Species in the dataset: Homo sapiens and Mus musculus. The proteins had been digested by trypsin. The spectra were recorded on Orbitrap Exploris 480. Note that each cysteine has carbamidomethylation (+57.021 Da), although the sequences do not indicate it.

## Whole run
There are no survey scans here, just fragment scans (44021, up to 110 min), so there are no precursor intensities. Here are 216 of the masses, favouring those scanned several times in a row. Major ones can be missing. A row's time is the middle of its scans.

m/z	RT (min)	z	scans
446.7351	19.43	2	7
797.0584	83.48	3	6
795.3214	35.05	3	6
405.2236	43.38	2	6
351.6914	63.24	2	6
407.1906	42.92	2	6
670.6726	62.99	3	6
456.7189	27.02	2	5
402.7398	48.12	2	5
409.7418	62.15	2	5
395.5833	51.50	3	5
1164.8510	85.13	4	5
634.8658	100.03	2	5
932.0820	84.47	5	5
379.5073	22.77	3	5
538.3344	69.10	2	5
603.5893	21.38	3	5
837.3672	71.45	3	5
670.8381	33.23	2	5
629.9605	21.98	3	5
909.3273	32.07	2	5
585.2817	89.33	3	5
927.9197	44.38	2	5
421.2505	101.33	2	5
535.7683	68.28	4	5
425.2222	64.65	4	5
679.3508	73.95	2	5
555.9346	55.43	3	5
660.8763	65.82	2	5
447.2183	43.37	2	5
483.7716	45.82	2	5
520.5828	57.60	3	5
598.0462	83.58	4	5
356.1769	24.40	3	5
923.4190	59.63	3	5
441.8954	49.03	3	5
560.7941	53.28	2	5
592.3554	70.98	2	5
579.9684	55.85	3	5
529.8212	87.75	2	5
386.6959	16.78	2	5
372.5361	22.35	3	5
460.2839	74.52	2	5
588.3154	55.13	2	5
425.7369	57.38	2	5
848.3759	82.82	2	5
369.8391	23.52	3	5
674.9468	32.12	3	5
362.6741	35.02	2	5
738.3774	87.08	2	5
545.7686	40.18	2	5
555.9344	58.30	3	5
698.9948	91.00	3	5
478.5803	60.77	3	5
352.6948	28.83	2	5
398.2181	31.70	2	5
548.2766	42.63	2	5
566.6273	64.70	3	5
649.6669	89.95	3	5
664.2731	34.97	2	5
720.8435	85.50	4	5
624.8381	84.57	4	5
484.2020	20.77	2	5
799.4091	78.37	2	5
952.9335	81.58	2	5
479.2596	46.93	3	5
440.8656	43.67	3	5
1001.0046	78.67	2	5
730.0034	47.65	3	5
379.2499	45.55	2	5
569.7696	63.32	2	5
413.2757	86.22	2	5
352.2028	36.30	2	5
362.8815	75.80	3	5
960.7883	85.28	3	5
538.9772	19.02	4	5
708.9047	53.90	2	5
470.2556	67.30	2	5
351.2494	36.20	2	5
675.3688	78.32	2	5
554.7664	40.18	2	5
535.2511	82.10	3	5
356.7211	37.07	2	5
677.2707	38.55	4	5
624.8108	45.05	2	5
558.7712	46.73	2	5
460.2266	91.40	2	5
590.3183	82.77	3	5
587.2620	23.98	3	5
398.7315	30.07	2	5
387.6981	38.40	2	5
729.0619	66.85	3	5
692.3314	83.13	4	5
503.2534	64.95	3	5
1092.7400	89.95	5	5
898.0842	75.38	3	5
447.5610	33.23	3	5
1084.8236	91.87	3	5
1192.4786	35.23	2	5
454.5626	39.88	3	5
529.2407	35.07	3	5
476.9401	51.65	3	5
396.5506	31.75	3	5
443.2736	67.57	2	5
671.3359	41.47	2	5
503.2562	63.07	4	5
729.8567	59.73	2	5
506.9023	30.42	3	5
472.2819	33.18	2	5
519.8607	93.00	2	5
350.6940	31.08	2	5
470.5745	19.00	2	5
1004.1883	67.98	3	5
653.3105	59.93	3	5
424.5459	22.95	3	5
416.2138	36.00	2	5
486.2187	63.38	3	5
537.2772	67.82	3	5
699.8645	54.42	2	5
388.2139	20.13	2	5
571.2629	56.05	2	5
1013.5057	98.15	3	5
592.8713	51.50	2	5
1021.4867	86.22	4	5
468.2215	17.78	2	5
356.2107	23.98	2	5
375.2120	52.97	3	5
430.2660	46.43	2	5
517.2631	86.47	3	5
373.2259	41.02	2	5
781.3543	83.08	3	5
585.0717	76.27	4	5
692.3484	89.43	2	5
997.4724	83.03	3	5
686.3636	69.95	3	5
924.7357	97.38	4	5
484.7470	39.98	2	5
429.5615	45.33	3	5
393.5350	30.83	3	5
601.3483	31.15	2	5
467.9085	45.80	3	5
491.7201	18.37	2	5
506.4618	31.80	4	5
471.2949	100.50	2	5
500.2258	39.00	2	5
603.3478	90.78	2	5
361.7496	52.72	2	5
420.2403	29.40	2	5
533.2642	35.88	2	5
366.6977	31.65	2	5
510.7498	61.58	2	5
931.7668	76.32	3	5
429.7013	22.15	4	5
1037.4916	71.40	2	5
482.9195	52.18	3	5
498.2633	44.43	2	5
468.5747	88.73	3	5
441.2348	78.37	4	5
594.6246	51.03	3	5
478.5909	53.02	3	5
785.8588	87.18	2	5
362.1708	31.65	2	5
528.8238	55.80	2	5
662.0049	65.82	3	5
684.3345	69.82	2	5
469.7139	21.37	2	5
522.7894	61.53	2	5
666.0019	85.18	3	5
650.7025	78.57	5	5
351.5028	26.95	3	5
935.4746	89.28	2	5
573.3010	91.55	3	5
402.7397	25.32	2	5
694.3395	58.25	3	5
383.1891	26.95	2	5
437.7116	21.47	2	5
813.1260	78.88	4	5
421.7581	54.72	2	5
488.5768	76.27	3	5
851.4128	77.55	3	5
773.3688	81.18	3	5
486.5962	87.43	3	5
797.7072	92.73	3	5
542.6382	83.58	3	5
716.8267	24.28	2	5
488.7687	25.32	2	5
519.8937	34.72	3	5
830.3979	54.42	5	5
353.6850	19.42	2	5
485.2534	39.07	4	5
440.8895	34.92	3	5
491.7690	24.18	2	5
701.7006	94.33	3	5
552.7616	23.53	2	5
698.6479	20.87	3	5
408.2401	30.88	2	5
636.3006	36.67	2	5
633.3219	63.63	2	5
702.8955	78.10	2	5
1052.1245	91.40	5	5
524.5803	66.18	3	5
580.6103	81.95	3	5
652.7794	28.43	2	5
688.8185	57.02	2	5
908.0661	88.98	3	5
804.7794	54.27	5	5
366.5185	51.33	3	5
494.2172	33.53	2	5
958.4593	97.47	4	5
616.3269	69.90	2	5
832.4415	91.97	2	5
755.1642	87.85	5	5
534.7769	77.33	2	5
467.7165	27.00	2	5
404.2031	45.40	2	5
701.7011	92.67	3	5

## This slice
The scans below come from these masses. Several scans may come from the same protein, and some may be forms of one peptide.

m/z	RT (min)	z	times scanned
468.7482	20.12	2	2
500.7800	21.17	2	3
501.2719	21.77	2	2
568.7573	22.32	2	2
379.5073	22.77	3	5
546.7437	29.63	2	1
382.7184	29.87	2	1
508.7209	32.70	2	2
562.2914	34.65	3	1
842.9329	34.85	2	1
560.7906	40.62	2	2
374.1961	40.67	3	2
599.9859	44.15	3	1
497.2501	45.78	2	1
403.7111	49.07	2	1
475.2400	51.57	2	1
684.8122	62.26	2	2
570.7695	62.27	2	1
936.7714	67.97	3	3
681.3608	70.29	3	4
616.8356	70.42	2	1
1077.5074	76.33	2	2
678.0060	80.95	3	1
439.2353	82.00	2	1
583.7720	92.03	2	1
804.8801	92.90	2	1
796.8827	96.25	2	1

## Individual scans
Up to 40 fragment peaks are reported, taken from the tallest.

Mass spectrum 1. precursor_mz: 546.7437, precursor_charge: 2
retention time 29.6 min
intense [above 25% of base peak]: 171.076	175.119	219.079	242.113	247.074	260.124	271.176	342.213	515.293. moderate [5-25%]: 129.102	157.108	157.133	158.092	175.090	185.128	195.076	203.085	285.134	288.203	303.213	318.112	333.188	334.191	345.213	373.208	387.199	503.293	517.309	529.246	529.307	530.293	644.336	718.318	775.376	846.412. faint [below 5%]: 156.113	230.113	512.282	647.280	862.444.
Ion assignments: 129.102 [y1-H2O]; 219.079 [a2]; 247.074 [b2]; 303.213 [y2]; 318.112 [b3]; 515.293 [y4]; 644.336 [y5]; 775.376 [y6]; 846.412 [y7]
Ranked matches:
1. DMAMEPDRK [confident]
From: Catenin beta-1 (CTNNB1, P35222)

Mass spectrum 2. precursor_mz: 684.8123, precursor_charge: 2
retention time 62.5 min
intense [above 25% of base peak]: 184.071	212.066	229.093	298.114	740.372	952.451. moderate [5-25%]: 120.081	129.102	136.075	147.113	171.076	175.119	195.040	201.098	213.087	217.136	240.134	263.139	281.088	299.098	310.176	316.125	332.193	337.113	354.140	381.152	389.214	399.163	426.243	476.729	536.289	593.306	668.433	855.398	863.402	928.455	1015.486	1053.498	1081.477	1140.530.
Ion assignments: 120.081 [imm(F)]; 129.102 [y1-H2O]; 147.113 [y1]; 201.098 [a2]; 212.066 [b2-NH3]; 213.087 [internal PD]; 229.093 [b2]; 298.114 [b3-H2O]; 299.098 [b3-NH3]; 316.125 [b3]; 332.193 [y3]; 389.214 [y4]; 399.163 [b4-H2O]; 476.729 [y9²⁺]; 593.306 [y6]; 740.372 [y7]; 855.398 [y8]; 952.451 [y9]; 1053.498 [y10]; 1140.530 [y11]
Ranked matches:
1. NNSTPDFGFGGQK [confident]
From: Far upstream element-binding protein 2 (KHSRP, Q92945)

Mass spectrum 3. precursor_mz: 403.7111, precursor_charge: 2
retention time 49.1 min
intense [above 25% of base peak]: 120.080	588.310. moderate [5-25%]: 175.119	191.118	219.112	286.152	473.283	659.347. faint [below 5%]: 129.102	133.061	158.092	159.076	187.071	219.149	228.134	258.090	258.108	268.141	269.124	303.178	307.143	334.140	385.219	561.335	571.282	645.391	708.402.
Ion assignments: 120.080 [imm(F)]; 158.092 [y1-NH3]; 159.076 [internal AD-CO]; 175.119 [y1]; 187.071 [internal AD]; 191.118 [a2]; 219.112 [b2]; 228.134 [internal VQ]; 258.108 [internal ADA]; 286.152 [y2-NH3]; 303.178 [y2]; 334.140 [b3]; 385.219 [y3-NH3]; 473.283 [y4]; 571.282 [y5-NH3]; 588.310 [y5]; 659.347 [y6]
Ranked matches:
1. FADAVQR [confident]
From: Far upstream element-binding protein 2 (KHSRP, Q92945)

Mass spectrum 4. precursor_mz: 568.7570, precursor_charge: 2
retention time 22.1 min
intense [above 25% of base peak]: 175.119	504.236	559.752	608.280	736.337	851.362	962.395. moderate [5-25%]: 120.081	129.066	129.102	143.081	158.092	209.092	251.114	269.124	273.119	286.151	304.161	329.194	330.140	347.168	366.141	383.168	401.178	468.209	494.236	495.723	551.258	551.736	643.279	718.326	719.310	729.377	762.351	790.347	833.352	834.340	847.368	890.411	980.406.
Ion assignments: 120.081 [imm(F)]; 158.092 [y1-NH3]; 175.119 [y1]; 269.124 [b2-NH3]; 273.119 [y2-NH3]; 286.151 [b2]; 330.140 [y3-NH3]; 347.168 [y3]; 383.168 [b3-H2O]; 401.178 [b3]; 494.236 [y4]; 495.723 [y9-NH3²⁺]; 504.236 [y9²⁺]; 551.258 [y5]; 559.752 [precursor-H2O²⁺]; 608.280 [y6]; 643.279 [b6]; 718.326 [y7-H2O]; 719.310 [y7-NH3]; 736.337 [y7]; 762.351 [a7]; 790.347 [b7]; 833.352 [y8-H2O]; 834.340 [y8-NH3]; 847.368 [b8]; 851.362 [y8]; 962.395 [b9]
Ranked matches:
1. ERDQGGFGDR [confident]
From: Far upstream element-binding protein 2 (KHSRP, Q92945)

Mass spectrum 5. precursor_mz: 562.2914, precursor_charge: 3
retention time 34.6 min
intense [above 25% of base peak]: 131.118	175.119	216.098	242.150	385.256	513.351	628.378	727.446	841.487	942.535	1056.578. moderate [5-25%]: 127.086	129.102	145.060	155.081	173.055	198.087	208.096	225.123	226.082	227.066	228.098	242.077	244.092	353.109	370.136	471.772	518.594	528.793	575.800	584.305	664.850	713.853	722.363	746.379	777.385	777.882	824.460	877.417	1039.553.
Ion assignments: 145.060 [internal GS]; 173.055 [internal DG]; 175.119 [y1]; 198.087 [internal SQ-H2O]; 216.098 [internal SQ]; 225.123 [b2-NH3]; 242.150 [b2]; 244.092 [internal QD]; 385.256 [y3]; 471.772 [y8²⁺]; 513.351 [y4]; 528.793 [y9²⁺]; 584.305 [y10-NH3²⁺]; 628.378 [y5]; 664.850 [y12²⁺]; 713.853 [y13-NH3²⁺]; 722.363 [y13²⁺]; 727.446 [y6]; 777.385 [y14-H2O²⁺]; 777.882 [y14-NH3²⁺]; 824.460 [y7-NH3]; 841.487 [y7]; 942.535 [y8]; 1039.553 [y9-NH3]; 1056.578 [y9]
Ranked matches:
1. IQDGSQNTNVDKPLR [confident]
From: Far upstream element-binding protein 2 (KHSRP, Q92945)

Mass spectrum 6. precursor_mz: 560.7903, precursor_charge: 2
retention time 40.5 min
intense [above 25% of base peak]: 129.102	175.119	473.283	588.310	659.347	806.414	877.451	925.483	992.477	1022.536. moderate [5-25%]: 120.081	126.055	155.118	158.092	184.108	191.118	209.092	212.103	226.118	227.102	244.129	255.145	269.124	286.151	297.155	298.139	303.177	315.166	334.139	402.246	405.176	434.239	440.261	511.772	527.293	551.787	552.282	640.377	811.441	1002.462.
Against scan 3, this peptide measures about 314.16 Da heavier. The peaks in common include scan 3's y1, y2, y4, y5 and y6.
Ion assignments: 120.081 [imm(F)]; 158.092 [y1-NH3]; 175.119 [y1]; 226.118 [b2-H2O]; 227.102 [b2-NH3]; 244.129 [b2]; 286.151 [y2-NH3]; 297.155 [b3-H2O]; 298.139 [b3-NH3]; 303.177 [y2]; 315.166 [b3]; 334.139 [internal DAF]; 402.246 [y3]; 405.176 [internal DAFA]; 473.283 [y4]; 551.787 [precursor-H2O²⁺]; 552.282 [precursor-NH3²⁺]; 588.310 [y5]; 659.347 [y6]; 806.414 [y7]; 877.451 [y8]; 992.477 [y9]
Ranked matches:
1. KDAFADAVQR [confident]
From: Far upstream element-binding protein 2 (KHSRP, Q92945)

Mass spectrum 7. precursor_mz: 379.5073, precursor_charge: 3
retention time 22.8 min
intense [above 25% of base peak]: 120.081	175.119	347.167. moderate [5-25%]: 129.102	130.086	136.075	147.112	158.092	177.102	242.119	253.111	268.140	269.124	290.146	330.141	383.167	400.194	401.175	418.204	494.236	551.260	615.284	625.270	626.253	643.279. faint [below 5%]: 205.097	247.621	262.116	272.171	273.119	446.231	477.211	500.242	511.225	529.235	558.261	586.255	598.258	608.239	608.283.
The same neutral mass as scan 4, in a different charge state. Recurring here: scan 4's b3, b6, y1, y3, y4, y5 and y6.
Ion assignments: 120.081 [imm(F)]; 158.092 [y1-NH3]; 175.119 [y1]; 177.102 [internal GF-CO]; 205.097 [internal GF]; 247.621 [y4²⁺]; 262.116 [internal GGF]; 268.140 [b2-H2O]; 269.124 [b2-NH3]; 273.119 [y2-NH3]; 290.146 [y2]; 330.141 [y3-NH3]; 347.167 [y3]; 383.167 [b3-H2O]; 400.194 [internal RDQ]; 401.175 [b3]; 477.211 [y4-NH3]; 494.236 [y4]; 511.225 [b4-H2O]; 529.235 [b4]; 551.260 [y5]; 558.261 [a5]; 586.255 [b5]; 608.283 [y6]; 615.284 [a6]; 625.270 [b6-H2O]; 626.253 [b6-NH3]; 643.279 [b6]
Ranked matches:
1. ERDQGGFGDR [confident]
From: Far upstream element-binding protein 2 (KHSRP, Q92945)

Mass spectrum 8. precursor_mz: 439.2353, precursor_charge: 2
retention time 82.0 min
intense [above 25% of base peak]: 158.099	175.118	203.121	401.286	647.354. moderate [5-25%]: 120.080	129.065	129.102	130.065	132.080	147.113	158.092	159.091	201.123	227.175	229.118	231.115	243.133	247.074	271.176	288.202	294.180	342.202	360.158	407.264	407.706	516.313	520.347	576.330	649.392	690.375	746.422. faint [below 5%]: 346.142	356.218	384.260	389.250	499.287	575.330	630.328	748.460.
Ion assignments: 158.092 [y1-NH3]; 175.118 [y1]; 201.123 [internal DI-CO]; 203.121 [a2]; 227.175 [internal IL]; 229.118 [internal DI]; 231.115 [b2]; 247.074 [internal MD]; 271.176 [y2-NH3]; 288.202 [y2]; 342.202 [internal DIL]; 346.142 [internal VMD]; 360.158 [internal MDI]; 384.260 [y3-NH3]; 401.286 [y3]; 499.287 [y4-NH3]; 516.313 [y4]; 630.328 [y5-NH3]; 647.354 [y5]; 746.422 [y6]
Ranked matches:
1. MVMDILR [confident]
From: Far upstream element-binding protein 2 (KHSRP, Q92945)

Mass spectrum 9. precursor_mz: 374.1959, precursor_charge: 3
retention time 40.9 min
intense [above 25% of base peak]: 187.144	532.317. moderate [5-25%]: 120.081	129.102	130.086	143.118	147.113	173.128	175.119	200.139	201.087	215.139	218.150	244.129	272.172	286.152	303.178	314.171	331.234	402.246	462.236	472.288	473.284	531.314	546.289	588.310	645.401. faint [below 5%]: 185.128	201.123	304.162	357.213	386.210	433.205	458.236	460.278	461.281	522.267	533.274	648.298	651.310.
Same neutral mass as scan 6, in a different charge state and at about the same time. Recurring here: scan 6's b2, y1, y2, y3, y4 and y5.
Ion assignments: 120.081 [imm(F)]; 175.119 [y1]; 244.129 [b2]; 286.152 [y2-NH3]; 303.178 [y2]; 402.246 [y3]; 462.236 [b4]; 473.284 [y4]; 533.274 [b5]; 588.310 [y5]; 648.298 [b6]
Ranked matches:
1. KDAFADAVQR [confident]
From: Far upstream element-binding protein 2 (KHSRP, Q92945)

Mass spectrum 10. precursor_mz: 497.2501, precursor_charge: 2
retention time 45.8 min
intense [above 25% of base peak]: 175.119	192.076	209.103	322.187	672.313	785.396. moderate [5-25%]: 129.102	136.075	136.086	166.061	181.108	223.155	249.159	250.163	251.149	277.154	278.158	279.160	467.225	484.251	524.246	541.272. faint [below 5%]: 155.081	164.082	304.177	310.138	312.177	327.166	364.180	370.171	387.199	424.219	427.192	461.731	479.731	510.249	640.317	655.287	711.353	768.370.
Ion assignments: 155.081 [internal GP]; 175.119 [y1]; 181.108 [a2]; 209.103 [b2]; 223.155 [internal HI-CO]; 251.149 [internal HI]; 304.177 [b3-H2O]; 310.138 [internal PPD]; 322.187 [b3]; 370.171 [y3-NH3]; 387.199 [y3]; 461.731 [y8²⁺]; 467.225 [y4-NH3]; 484.251 [y4]; 510.249 [b5]; 524.246 [y5-NH3]; 541.272 [y5]; 655.287 [y6-NH3]; 672.313 [y6]; 768.370 [y7-NH3]; 785.396 [y7]
Ranked matches:
1. AHIMGPPDR [confident]
From: Far upstream element-binding protein 2 (KHSRP, Q92945)

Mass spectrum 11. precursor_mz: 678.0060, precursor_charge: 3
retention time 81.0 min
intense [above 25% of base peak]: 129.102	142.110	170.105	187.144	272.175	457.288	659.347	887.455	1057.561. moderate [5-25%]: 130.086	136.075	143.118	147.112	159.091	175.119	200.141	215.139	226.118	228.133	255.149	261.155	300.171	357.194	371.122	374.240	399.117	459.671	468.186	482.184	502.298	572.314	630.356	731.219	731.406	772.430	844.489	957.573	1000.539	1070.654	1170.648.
Ion assignments: -
Ranked matches: unidentified

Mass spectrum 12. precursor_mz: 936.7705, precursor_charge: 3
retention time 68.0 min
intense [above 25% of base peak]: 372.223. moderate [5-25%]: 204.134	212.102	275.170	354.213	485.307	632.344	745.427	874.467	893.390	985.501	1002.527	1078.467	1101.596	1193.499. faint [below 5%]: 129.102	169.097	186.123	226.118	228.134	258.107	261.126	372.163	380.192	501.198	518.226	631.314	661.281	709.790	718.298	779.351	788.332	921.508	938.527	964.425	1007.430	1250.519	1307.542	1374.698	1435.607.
Ion assignments: 129.102 [y1-H2O]; 169.097 [internal PA]; 186.123 [y2-H2O]; 204.134 [y2]; 212.102 [b3]; 226.118 [internal PAG]; 228.134 [internal VQ]; 258.107 [internal QE]; 261.126 [internal IM(+15.99)]; 275.170 [y3]; 354.213 [y4-H2O]; 372.223 [y4]; 380.192 [internal PPGQ]; 485.307 [y5]; 518.226 [internal QEIM(+15.99)]; 632.344 [y6]; 709.790 [b15-NH3²⁺]; 718.298 [b15²⁺]; 745.427 [y7]; 874.467 [y8]; 893.390 [b9]; 938.527 [y9-CH4SO]; 985.501 [y9-NH3]; 1002.527 [y9]; 1007.430 [b10]; 1078.467 [b11]; 1101.596 [y10]; 1193.499 [b12]; 1250.519 [b13]; 1307.542 [b14]; 1435.607 [b15]
Ranked matches:
1. GGPPGQFHDNAN(+0.98)GGQNGTVQEIM(+15.99)IPAGK [confident]
From: Far upstream element-binding protein 2 (KHSRP, Q92945)

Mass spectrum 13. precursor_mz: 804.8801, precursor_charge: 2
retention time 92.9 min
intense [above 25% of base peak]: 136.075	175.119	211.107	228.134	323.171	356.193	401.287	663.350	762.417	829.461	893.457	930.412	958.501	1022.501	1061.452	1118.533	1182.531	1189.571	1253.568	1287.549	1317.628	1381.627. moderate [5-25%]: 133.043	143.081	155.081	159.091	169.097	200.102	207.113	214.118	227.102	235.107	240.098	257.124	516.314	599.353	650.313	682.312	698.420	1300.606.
Against scan 8, this peptide measures about 731.29 Da heavier. Shared peaks include that scan's y1, y3 and y4.
Ion assignments: 133.043 [imm(C(cam))]; 175.119 [y1]; 200.102 [internal QA]; 211.107 [b2-NH3]; 228.134 [b2]; 257.124 [internal QQ]; 356.193 [b3]; 401.287 [y3]; 516.314 [y4]; 599.353 [y5-CH4SO]; 663.350 [y5]; 682.312 [y11-H2O²⁺]; 698.420 [y6-CH4SO]; 762.417 [y6]; 829.461 [y7-CH4SO]; 893.457 [y7]; 958.501 [y8-CH4SO]; 1022.501 [y8]; 1118.533 [y9-CH4SO]; 1182.531 [y9]; 1189.571 [y10-CH4SO]; 1253.568 [y10]; 1317.628 [y11-CH4SO]; 1381.627 [y11]
Ranked matches:
1. VQQACEMVM(+15.99)DILR [confident]
From: Far upstream element-binding protein 2 (KHSRP, Q92945)

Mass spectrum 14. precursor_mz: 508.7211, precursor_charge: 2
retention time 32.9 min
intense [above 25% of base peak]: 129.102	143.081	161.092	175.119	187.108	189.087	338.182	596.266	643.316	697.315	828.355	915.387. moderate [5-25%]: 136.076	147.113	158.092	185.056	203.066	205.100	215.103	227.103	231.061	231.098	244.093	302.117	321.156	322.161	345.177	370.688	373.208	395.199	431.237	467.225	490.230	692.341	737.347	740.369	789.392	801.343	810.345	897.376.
Ion assignments: 136.076 [imm(Y)]; 158.092 [y1-NH3]; 161.092 [a2]; 175.119 [y1]; 189.087 [b2]; 231.098 [internal TE]; 302.117 [b3-H2O]; 321.156 [y2-NH3]; 338.182 [y2]; 467.225 [y3]; 596.266 [y4]; 697.315 [y5]; 810.345 [y6-H2O]; 828.355 [y6]; 897.376 [y7-H2O]; 915.387 [y7]
Ranked matches:
1. TSMTEEYR [confident]
From: Far upstream element-binding protein 2 (KHSRP, Q92945)

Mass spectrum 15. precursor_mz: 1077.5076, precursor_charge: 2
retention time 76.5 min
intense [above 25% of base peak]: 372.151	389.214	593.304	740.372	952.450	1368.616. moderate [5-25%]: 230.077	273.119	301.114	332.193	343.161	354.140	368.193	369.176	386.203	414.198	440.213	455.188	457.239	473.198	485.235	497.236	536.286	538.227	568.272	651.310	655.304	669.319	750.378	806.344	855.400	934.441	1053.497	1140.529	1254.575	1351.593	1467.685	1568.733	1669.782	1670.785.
Against scan 2, the neutral mass is about 785.39 Da heavier. Shared peaks include that scan's y3, y4, y6, y7, y8, y9, y10 and y11.
Ion assignments: 230.077 [internal GGD]; 301.114 [internal GGDA]; 332.193 [y3]; 343.161 [b4]; 386.203 [a5]; 389.214 [y4]; 414.198 [b5]; 457.239 [a6]; 485.235 [b6]; 536.286 [y5]; 568.272 [b7-H2O]; 593.304 [y6]; 669.319 [b8-H2O]; 740.372 [y7]; 855.400 [y8]; 934.441 [y9-H2O]; 952.450 [y9]; 1053.497 [y10]; 1140.529 [y11]; 1254.575 [y12]; 1351.593 [y13-NH3]; 1368.616 [y13]; 1467.685 [y14]; 1568.733 [y15]; 1669.782 [y16]; 1670.785 [y16+i]
Ranked matches:
1. IGGDAATTVNNSTPDFGFGGQK [confident]
From: Far upstream element-binding protein 2 (KHSRP, Q92945)

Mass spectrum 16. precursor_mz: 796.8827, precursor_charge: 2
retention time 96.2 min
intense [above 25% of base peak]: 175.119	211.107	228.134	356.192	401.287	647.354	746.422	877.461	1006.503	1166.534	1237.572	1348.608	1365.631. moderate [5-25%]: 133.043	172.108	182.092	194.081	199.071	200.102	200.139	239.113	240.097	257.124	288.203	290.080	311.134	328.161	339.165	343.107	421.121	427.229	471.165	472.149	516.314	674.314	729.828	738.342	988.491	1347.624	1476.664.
Relative to scan 13, this peptide measures about 15.99 Da lighter. Recurring here: scan 13's b2, b3, y1, y3 and y4. Moved by the same mass: that scan's y5 to 647.354, y6 to 746.422, y7 to 877.461, y8 to 1006.503, y9 to 1166.534.
Ion assignments: 133.043 [imm(C(cam))]; 172.108 [internal QA-CO]; 175.119 [y1]; 200.102 [internal QA]; 200.139 [a2]; 211.107 [b2-NH3]; 228.134 [b2]; 257.124 [internal QQ]; 288.203 [y2]; 290.080 [internal CE]; 328.161 [internal QQA]; 339.165 [b3-NH3]; 356.192 [b3]; 401.287 [y3]; 421.121 [internal CEM]; 427.229 [b4]; 516.314 [y4]; 647.354 [y5]; 674.314 [y11-H2O²⁺]; 738.342 [y12-H2O²⁺]; 746.422 [y6]; 877.461 [y7]; 988.491 [y8-H2O]; 1006.503 [y8]; 1166.534 [y9]; 1237.572 [y10]; 1347.624 [y11-H2O]; 1348.608 [y11-NH3]; 1365.631 [y11]; 1476.664 [y12-NH3]
Ranked matches:
1. VQQACEMVMDILR [confident]
From: Far upstream element-binding protein 2 (KHSRP, Q92945)

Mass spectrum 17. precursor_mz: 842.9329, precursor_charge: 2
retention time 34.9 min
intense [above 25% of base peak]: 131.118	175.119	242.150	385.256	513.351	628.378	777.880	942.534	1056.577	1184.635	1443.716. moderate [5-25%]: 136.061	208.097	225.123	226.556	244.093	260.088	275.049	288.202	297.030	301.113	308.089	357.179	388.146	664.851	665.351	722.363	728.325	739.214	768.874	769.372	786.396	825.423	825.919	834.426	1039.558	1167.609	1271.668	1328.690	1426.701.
The same neutral mass as scan 5, at another charge and at about the same time. The peaks in common include scan 5's y1, y3, y4, y5, y8, y9, y12²⁺ and y13²⁺.
Ion assignments: 175.119 [y1]; 225.123 [b2-NH3]; 242.150 [b2]; 244.093 [internal QD]; 260.088 [internal DGS]; 288.202 [y2]; 301.113 [internal QDG]; 357.179 [b3]; 385.256 [y3]; 388.146 [internal QDGS]; 513.351 [y4]; 628.378 [y5]; 664.851 [y12²⁺]; 665.351 [y12²⁺+i]; 722.363 [y13²⁺]; 777.880 [y14-NH3²⁺]; 786.396 [y14²⁺]; 834.426 [precursor-NH3²⁺]; 942.534 [y8]; 1039.558 [y9-NH3]; 1056.577 [y9]; 1167.609 [y10-NH3]; 1184.635 [y10]; 1271.668 [y11]; 1328.690 [y12]; 1426.701 [y13-NH3]; 1443.716 [y13]
Ranked matches:
1. IQDGSQNTNVDKPLR [confident]
From: Far upstream element-binding protein 2 (KHSRP, Q92945)

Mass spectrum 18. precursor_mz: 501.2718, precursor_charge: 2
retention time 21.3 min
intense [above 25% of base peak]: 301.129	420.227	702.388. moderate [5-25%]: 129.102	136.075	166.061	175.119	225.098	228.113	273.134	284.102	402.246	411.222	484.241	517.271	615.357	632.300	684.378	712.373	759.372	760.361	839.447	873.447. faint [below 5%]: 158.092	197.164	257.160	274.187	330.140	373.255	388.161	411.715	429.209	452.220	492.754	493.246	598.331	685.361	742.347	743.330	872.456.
Ion assignments: 158.092 [y1-NH3]; 175.119 [y1]; 257.160 [y2-NH3]; 274.187 [y2]; 402.246 [y4]; 492.754 [precursor-NH3²⁺]; 517.271 [y5]; 632.300 [y6]; 742.347 [y7-H2O]; 743.330 [y7-NH3]; 760.361 [y7]; 873.447 [y8]
Ranked matches:
1. KIQN(+0.98)DAGVR [confident]
From: Far upstream element-binding protein 2 (KHSRP, Q92945) (or a close relative)

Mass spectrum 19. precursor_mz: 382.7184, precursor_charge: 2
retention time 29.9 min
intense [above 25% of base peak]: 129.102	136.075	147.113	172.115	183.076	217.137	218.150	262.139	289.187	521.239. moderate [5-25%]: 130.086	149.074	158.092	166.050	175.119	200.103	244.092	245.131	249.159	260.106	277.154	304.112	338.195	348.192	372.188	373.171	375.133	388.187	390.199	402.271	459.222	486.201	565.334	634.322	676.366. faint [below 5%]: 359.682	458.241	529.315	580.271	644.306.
Ion assignments: 129.102 [y1-H2O]; 130.086 [y1-NH3]; 136.075 [imm(Y)]; 147.113 [y1]; 183.076 [b2-NH3]; 200.103 [b2]; 218.150 [y2]; 289.187 [y3]; 348.192 [internal YLA]; 402.271 [y4]; 458.241 [b4-H2O]; 459.222 [b4-NH3]; 565.334 [y5]; 676.366 [y6-NH3]
Ranked matches:
1. AQYLAAK [confident]
From: CCR4-NOT transcription complex subunit 3 (CNOT3, O75175)

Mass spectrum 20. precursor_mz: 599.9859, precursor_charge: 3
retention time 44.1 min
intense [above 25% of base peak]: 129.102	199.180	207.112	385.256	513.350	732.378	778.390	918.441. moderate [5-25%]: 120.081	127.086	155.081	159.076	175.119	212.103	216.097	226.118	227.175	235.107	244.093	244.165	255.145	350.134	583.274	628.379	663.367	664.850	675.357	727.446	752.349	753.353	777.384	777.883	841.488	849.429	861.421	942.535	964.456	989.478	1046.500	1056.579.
Relative to scan 5, the neutral mass is about 113.08 Da heavier. Recurring here: that scan's y3, y4, y5, y6, y7, y8, y9 and y12²⁺.
Ion assignments: 175.119 [y1]; 199.180 [a2]; 227.175 [b2]; 385.256 [y3]; 513.350 [y4]; 628.379 [y5]; 664.850 [y12²⁺]; 727.446 [y6]; 777.384 [y14-H2O²⁺]; 777.883 [y14-NH3²⁺]; 841.488 [y7]; 942.535 [y8]; 1056.579 [y9]
Ranked matches:
1. LIQDGSQNTNVDKPLR [confident]
From: Far upstream element-binding protein 2 (KHSRP, Q92945)

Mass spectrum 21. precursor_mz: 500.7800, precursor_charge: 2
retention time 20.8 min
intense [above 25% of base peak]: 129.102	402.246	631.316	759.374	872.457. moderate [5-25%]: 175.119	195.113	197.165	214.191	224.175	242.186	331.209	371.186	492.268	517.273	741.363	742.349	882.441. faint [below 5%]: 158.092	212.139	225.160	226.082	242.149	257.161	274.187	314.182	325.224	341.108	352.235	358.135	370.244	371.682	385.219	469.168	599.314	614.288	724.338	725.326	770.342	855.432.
Relative to scan 18, this peptide measures about 0.98 Da lighter. Recurring here: that scan's y1, y2, y4 and y5. Shifted by that mass: scan 18's y6 to 631.316, y7 to 759.374, y8 to 872.457.
Ion assignments: 158.092 [y1-NH3]; 175.119 [y1]; 214.191 [a2]; 224.175 [b2-H2O]; 225.160 [b2-NH3]; 242.149 [internal IQ]; 242.186 [b2]; 257.161 [y2-NH3]; 274.187 [y2]; 314.182 [y3-NH3]; 331.209 [y3]; 352.235 [b3-H2O]; 358.135 [internal QND]; 370.244 [b3]; 371.186 [y7-H2O²⁺]; 385.219 [y4-NH3]; 402.246 [y4]; 492.268 [precursor-NH3²⁺]; 517.273 [y5]; 599.314 [b5]; 614.288 [y6-NH3]; 631.316 [y6]; 741.363 [y7-H2O]; 742.349 [y7-NH3]; 759.374 [y7]; 855.432 [y8-NH3]; 872.457 [y8]
Ranked matches:
1. KIQNDAGVR [confident]
From: Far upstream element-binding protein 2 (KHSRP, Q92945) (or a close relative)

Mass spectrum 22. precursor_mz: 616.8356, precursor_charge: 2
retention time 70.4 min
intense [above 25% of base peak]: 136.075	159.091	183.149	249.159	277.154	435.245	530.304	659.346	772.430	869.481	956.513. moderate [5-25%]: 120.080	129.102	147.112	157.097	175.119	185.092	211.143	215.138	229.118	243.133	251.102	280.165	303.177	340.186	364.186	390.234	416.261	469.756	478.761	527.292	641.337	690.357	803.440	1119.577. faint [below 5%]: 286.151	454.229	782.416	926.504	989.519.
Ion assignments: 136.075 [imm(Y)]; 157.097 [internal SP-CO]; 175.119 [y1]; 183.149 [internal PI-CO]; 185.092 [internal SP]; 211.143 [internal PI]; 215.138 [internal IE-CO]; 243.133 [internal IE]; 249.159 [a2]; 251.102 [internal YS]; 277.154 [b2]; 286.151 [y2-NH3]; 303.177 [y2]; 340.186 [internal PIE]; 364.186 [b3]; 416.261 [y3]; 435.245 [y7²⁺]; 454.229 [internal PIEN]; 469.756 [y8-H2O²⁺]; 478.761 [y8²⁺]; 530.304 [y4]; 641.337 [y5-H2O]; 659.346 [y5]; 772.430 [y6]; 869.481 [y7]; 956.513 [y8]; 1119.577 [y9]
Ranked matches:
1. LYSPIENIQR [confident]
From: Catenin beta-1 (CTNNB1, P35222)

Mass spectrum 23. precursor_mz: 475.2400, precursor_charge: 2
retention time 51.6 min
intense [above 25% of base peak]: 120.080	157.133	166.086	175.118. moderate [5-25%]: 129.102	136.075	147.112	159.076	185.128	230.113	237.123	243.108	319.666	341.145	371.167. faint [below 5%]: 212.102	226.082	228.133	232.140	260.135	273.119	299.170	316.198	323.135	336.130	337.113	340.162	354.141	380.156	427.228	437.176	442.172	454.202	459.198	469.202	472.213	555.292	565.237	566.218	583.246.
Ion assignments: 120.080 [imm(F)]; 157.133 [a2]; 159.076 [internal TG]; 166.086 [y1]; 185.128 [b2]; 212.102 [internal QT-H2O]; 228.133 [internal IN]; 230.113 [internal QT]; 237.123 [y2]; 243.108 [internal NQ]; 299.170 [b3]; 371.167 [internal NQQ]; 427.228 [b4]; 472.213 [internal NQQT]; 555.292 [b5]
Ranked matches:
1. AINQQTGAF [confident]
From: Far upstream element-binding protein 2 (KHSRP, Q92945)

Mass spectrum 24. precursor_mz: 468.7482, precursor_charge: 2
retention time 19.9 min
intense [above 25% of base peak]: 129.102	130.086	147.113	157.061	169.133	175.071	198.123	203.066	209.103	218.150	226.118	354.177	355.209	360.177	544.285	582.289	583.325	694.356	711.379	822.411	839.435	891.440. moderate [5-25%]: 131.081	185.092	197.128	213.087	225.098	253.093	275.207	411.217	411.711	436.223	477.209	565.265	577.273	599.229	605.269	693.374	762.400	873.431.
Ion assignments: 129.102 [y1-H2O]; 130.086 [y1-NH3]; 147.113 [y1]; 198.123 [a2]; 209.103 [internal HA]; 218.150 [y2]; 225.098 [internal DH-CO]; 226.118 [b2]; 253.093 [internal DH]; 354.177 [b3]; 355.209 [y3]; 360.177 [b6²⁺]; 411.217 [y7-H2O²⁺]; 411.711 [y7-NH3²⁺]; 565.265 [b5-NH3]; 582.289 [b5]; 583.325 [y5]; 693.374 [y6-H2O]; 694.356 [y6-NH3]; 711.379 [y6]; 822.411 [y7-NH3]; 839.435 [y7]
Ranked matches:
1. PQQIDHAK [confident]
From: Far upstream element-binding protein 2 (KHSRP, Q92945)

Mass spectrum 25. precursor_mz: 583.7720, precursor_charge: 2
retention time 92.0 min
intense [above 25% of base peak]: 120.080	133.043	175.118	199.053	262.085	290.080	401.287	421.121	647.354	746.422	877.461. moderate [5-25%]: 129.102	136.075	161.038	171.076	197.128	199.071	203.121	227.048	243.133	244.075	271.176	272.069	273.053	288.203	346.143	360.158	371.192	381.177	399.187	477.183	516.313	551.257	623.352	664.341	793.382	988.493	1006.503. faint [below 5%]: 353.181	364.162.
Against scan 8, the neutral mass is about 289.07 Da heavier. The peaks in common include that scan's y1, y2, y3, y4, y5 and y6.
Ion assignments: 133.043 [a1]; 175.118 [y1]; 262.085 [a2]; 271.176 [y2-NH3]; 272.069 [b2-H2O]; 288.203 [y2]; 290.080 [b2]; 346.143 [internal VMD]; 360.158 [internal EMV]; 401.287 [y3]; 421.121 [b3]; 477.183 [internal MVMD]; 516.313 [y4]; 647.354 [y5]; 746.422 [y6]; 877.461 [y7]; 988.493 [y8-H2O]; 1006.503 [y8]
Ranked matches:
1. CEMVMDILR [confident]
From: Far upstream element-binding protein 2 (KHSRP, Q92945)

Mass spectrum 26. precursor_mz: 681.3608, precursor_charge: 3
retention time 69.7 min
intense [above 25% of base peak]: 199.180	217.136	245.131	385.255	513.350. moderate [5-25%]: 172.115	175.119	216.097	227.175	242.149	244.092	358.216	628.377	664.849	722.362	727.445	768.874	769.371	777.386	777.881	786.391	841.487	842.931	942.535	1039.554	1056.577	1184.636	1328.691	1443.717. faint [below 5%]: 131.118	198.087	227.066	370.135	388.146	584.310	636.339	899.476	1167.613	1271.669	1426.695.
Compared with scan 20, this peptide measures about 244.12 Da heavier. The peaks in common include that scan's y3, y4, y5, y6, y7, y8, y9 and y12²⁺.
Ion assignments: 175.119 [y1]; 198.087 [internal SQ-H2O]; 199.180 [internal IL-CO]; 216.097 [internal SQ]; 217.136 [a2]; 227.175 [internal IL]; 242.149 [internal IQ]; 244.092 [internal QD]; 245.131 [b2]; 358.216 [b3]; 385.255 [y3]; 388.146 [internal QDGS]; 513.350 [y4]; 584.310 [y10-NH3²⁺]; 628.377 [y5]; 636.339 [y11²⁺]; 664.849 [y12²⁺]; 722.362 [y13²⁺]; 727.445 [y6]; 777.386 [y14-H2O²⁺]; 777.881 [y14-NH3²⁺]; 786.391 [y14²⁺]; 841.487 [y7]; 842.931 [y15²⁺]; 899.476 [y16²⁺]; 942.535 [y8]; 1039.554 [y9-NH3]; 1056.577 [y9]; 1167.613 [y10-NH3]; 1184.636 [y10]; 1271.669 [y11]; 1328.691 [y12]; 1426.695 [y13-NH3]; 1443.717 [y13]
Ranked matches:
1. MILIQDGSQNTNVDKPLR [confident]
From: Far upstream element-binding protein 2 (KHSRP, Q92945)

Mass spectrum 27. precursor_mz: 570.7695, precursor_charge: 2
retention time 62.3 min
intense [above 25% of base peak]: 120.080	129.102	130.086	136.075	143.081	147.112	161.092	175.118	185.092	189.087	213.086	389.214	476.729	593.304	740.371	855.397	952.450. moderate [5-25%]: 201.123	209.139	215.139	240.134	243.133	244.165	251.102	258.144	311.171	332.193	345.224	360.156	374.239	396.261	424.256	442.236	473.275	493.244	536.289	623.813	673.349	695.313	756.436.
Against scan 2, this peptide measures about 228.09 Da lighter. Recurring here: scan 2's y1, y3, y4, y6, y7, y8, y9 and y9²⁺.
Ion assignments: 120.080 [imm(F)]; 129.102 [y1-H2O]; 130.086 [y1-NH3]; 147.112 [y1]; 161.092 [a2]; 185.092 [internal PD-CO]; 189.087 [b2]; 213.086 [internal PD]; 258.144 [a3]; 332.193 [y3]; 360.156 [internal PDF]; 389.214 [y4]; 476.729 [y9²⁺]; 593.304 [y6]; 740.371 [y7]; 855.397 [y8]; 952.450 [y9]
Ranked matches:
1. STPDFGFGGQK [confident]
From: Far upstream element-binding protein 2 (KHSRP, Q92945)

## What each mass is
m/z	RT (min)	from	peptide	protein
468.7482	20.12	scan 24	PQQIDHAK	KHSRP
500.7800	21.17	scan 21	KIQNDAGVR	KHSRP (or a close relative)
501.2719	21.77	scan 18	KIQN(+0.98)DAGVR	KHSRP (or a close relative)
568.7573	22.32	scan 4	ERDQGGFGDR	KHSRP
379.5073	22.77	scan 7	ERDQGGFGDR	KHSRP
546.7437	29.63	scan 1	DMAMEPDRK	CTNNB1
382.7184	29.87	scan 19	AQYLAAK	CNOT3
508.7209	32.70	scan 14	TSMTEEYR	KHSRP
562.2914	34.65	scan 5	IQDGSQNTNVDKPLR	KHSRP
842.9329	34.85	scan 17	IQDGSQNTNVDKPLR	KHSRP
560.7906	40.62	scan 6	KDAFADAVQR	KHSRP
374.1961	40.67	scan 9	KDAFADAVQR	KHSRP
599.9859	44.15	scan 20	LIQDGSQNTNVDKPLR	KHSRP
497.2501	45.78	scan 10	AHIMGPPDR	KHSRP
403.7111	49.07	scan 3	FADAVQR	KHSRP
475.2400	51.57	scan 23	AINQQTGAF	KHSRP
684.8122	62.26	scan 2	NNSTPDFGFGGQK	KHSRP
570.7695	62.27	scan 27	STPDFGFGGQK	KHSRP
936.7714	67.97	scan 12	GGPPGQFHDNAN(+0.98)GGQNGTVQEIM(+15.99)IPAGK	KHSRP
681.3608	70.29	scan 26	MILIQDGSQNTNVDKPLR	KHSRP
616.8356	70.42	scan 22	LYSPIENIQR	CTNNB1
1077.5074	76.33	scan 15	IGGDAATTVNNSTPDFGFGGQK	KHSRP
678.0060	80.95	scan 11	no label	-
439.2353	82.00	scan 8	MVMDILR	KHSRP
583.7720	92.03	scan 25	CEMVMDILR	KHSRP
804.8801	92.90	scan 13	VQQACEMVM(+15.99)DILR	KHSRP
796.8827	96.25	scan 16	VQQACEMVMDILR	KHSRP

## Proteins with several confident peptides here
- Scans 1 and 22: 2 peptides of Catenin beta-1 (CTNNB1, P35222). These scans cover residues 11-19 and 603-612 of its 781 residues.
- Scans 2, 3, 4, 5, 6, 7, 8, 9, 10, 12, 13, 14, 15, 16, 17, 18, 20, 21, 23, 24, 25, 26 and 27: 18 peptides of Far upstream element-binding protein 2 (KHSRP, Q92945). These scans cover residues 71-80, 88-109, 143-150, 217-244, 267-284, 292-314, 347-355, 370-378, 449-457 and 481-488 of its 711 residues. 1 of the peptides could also come from a close relative.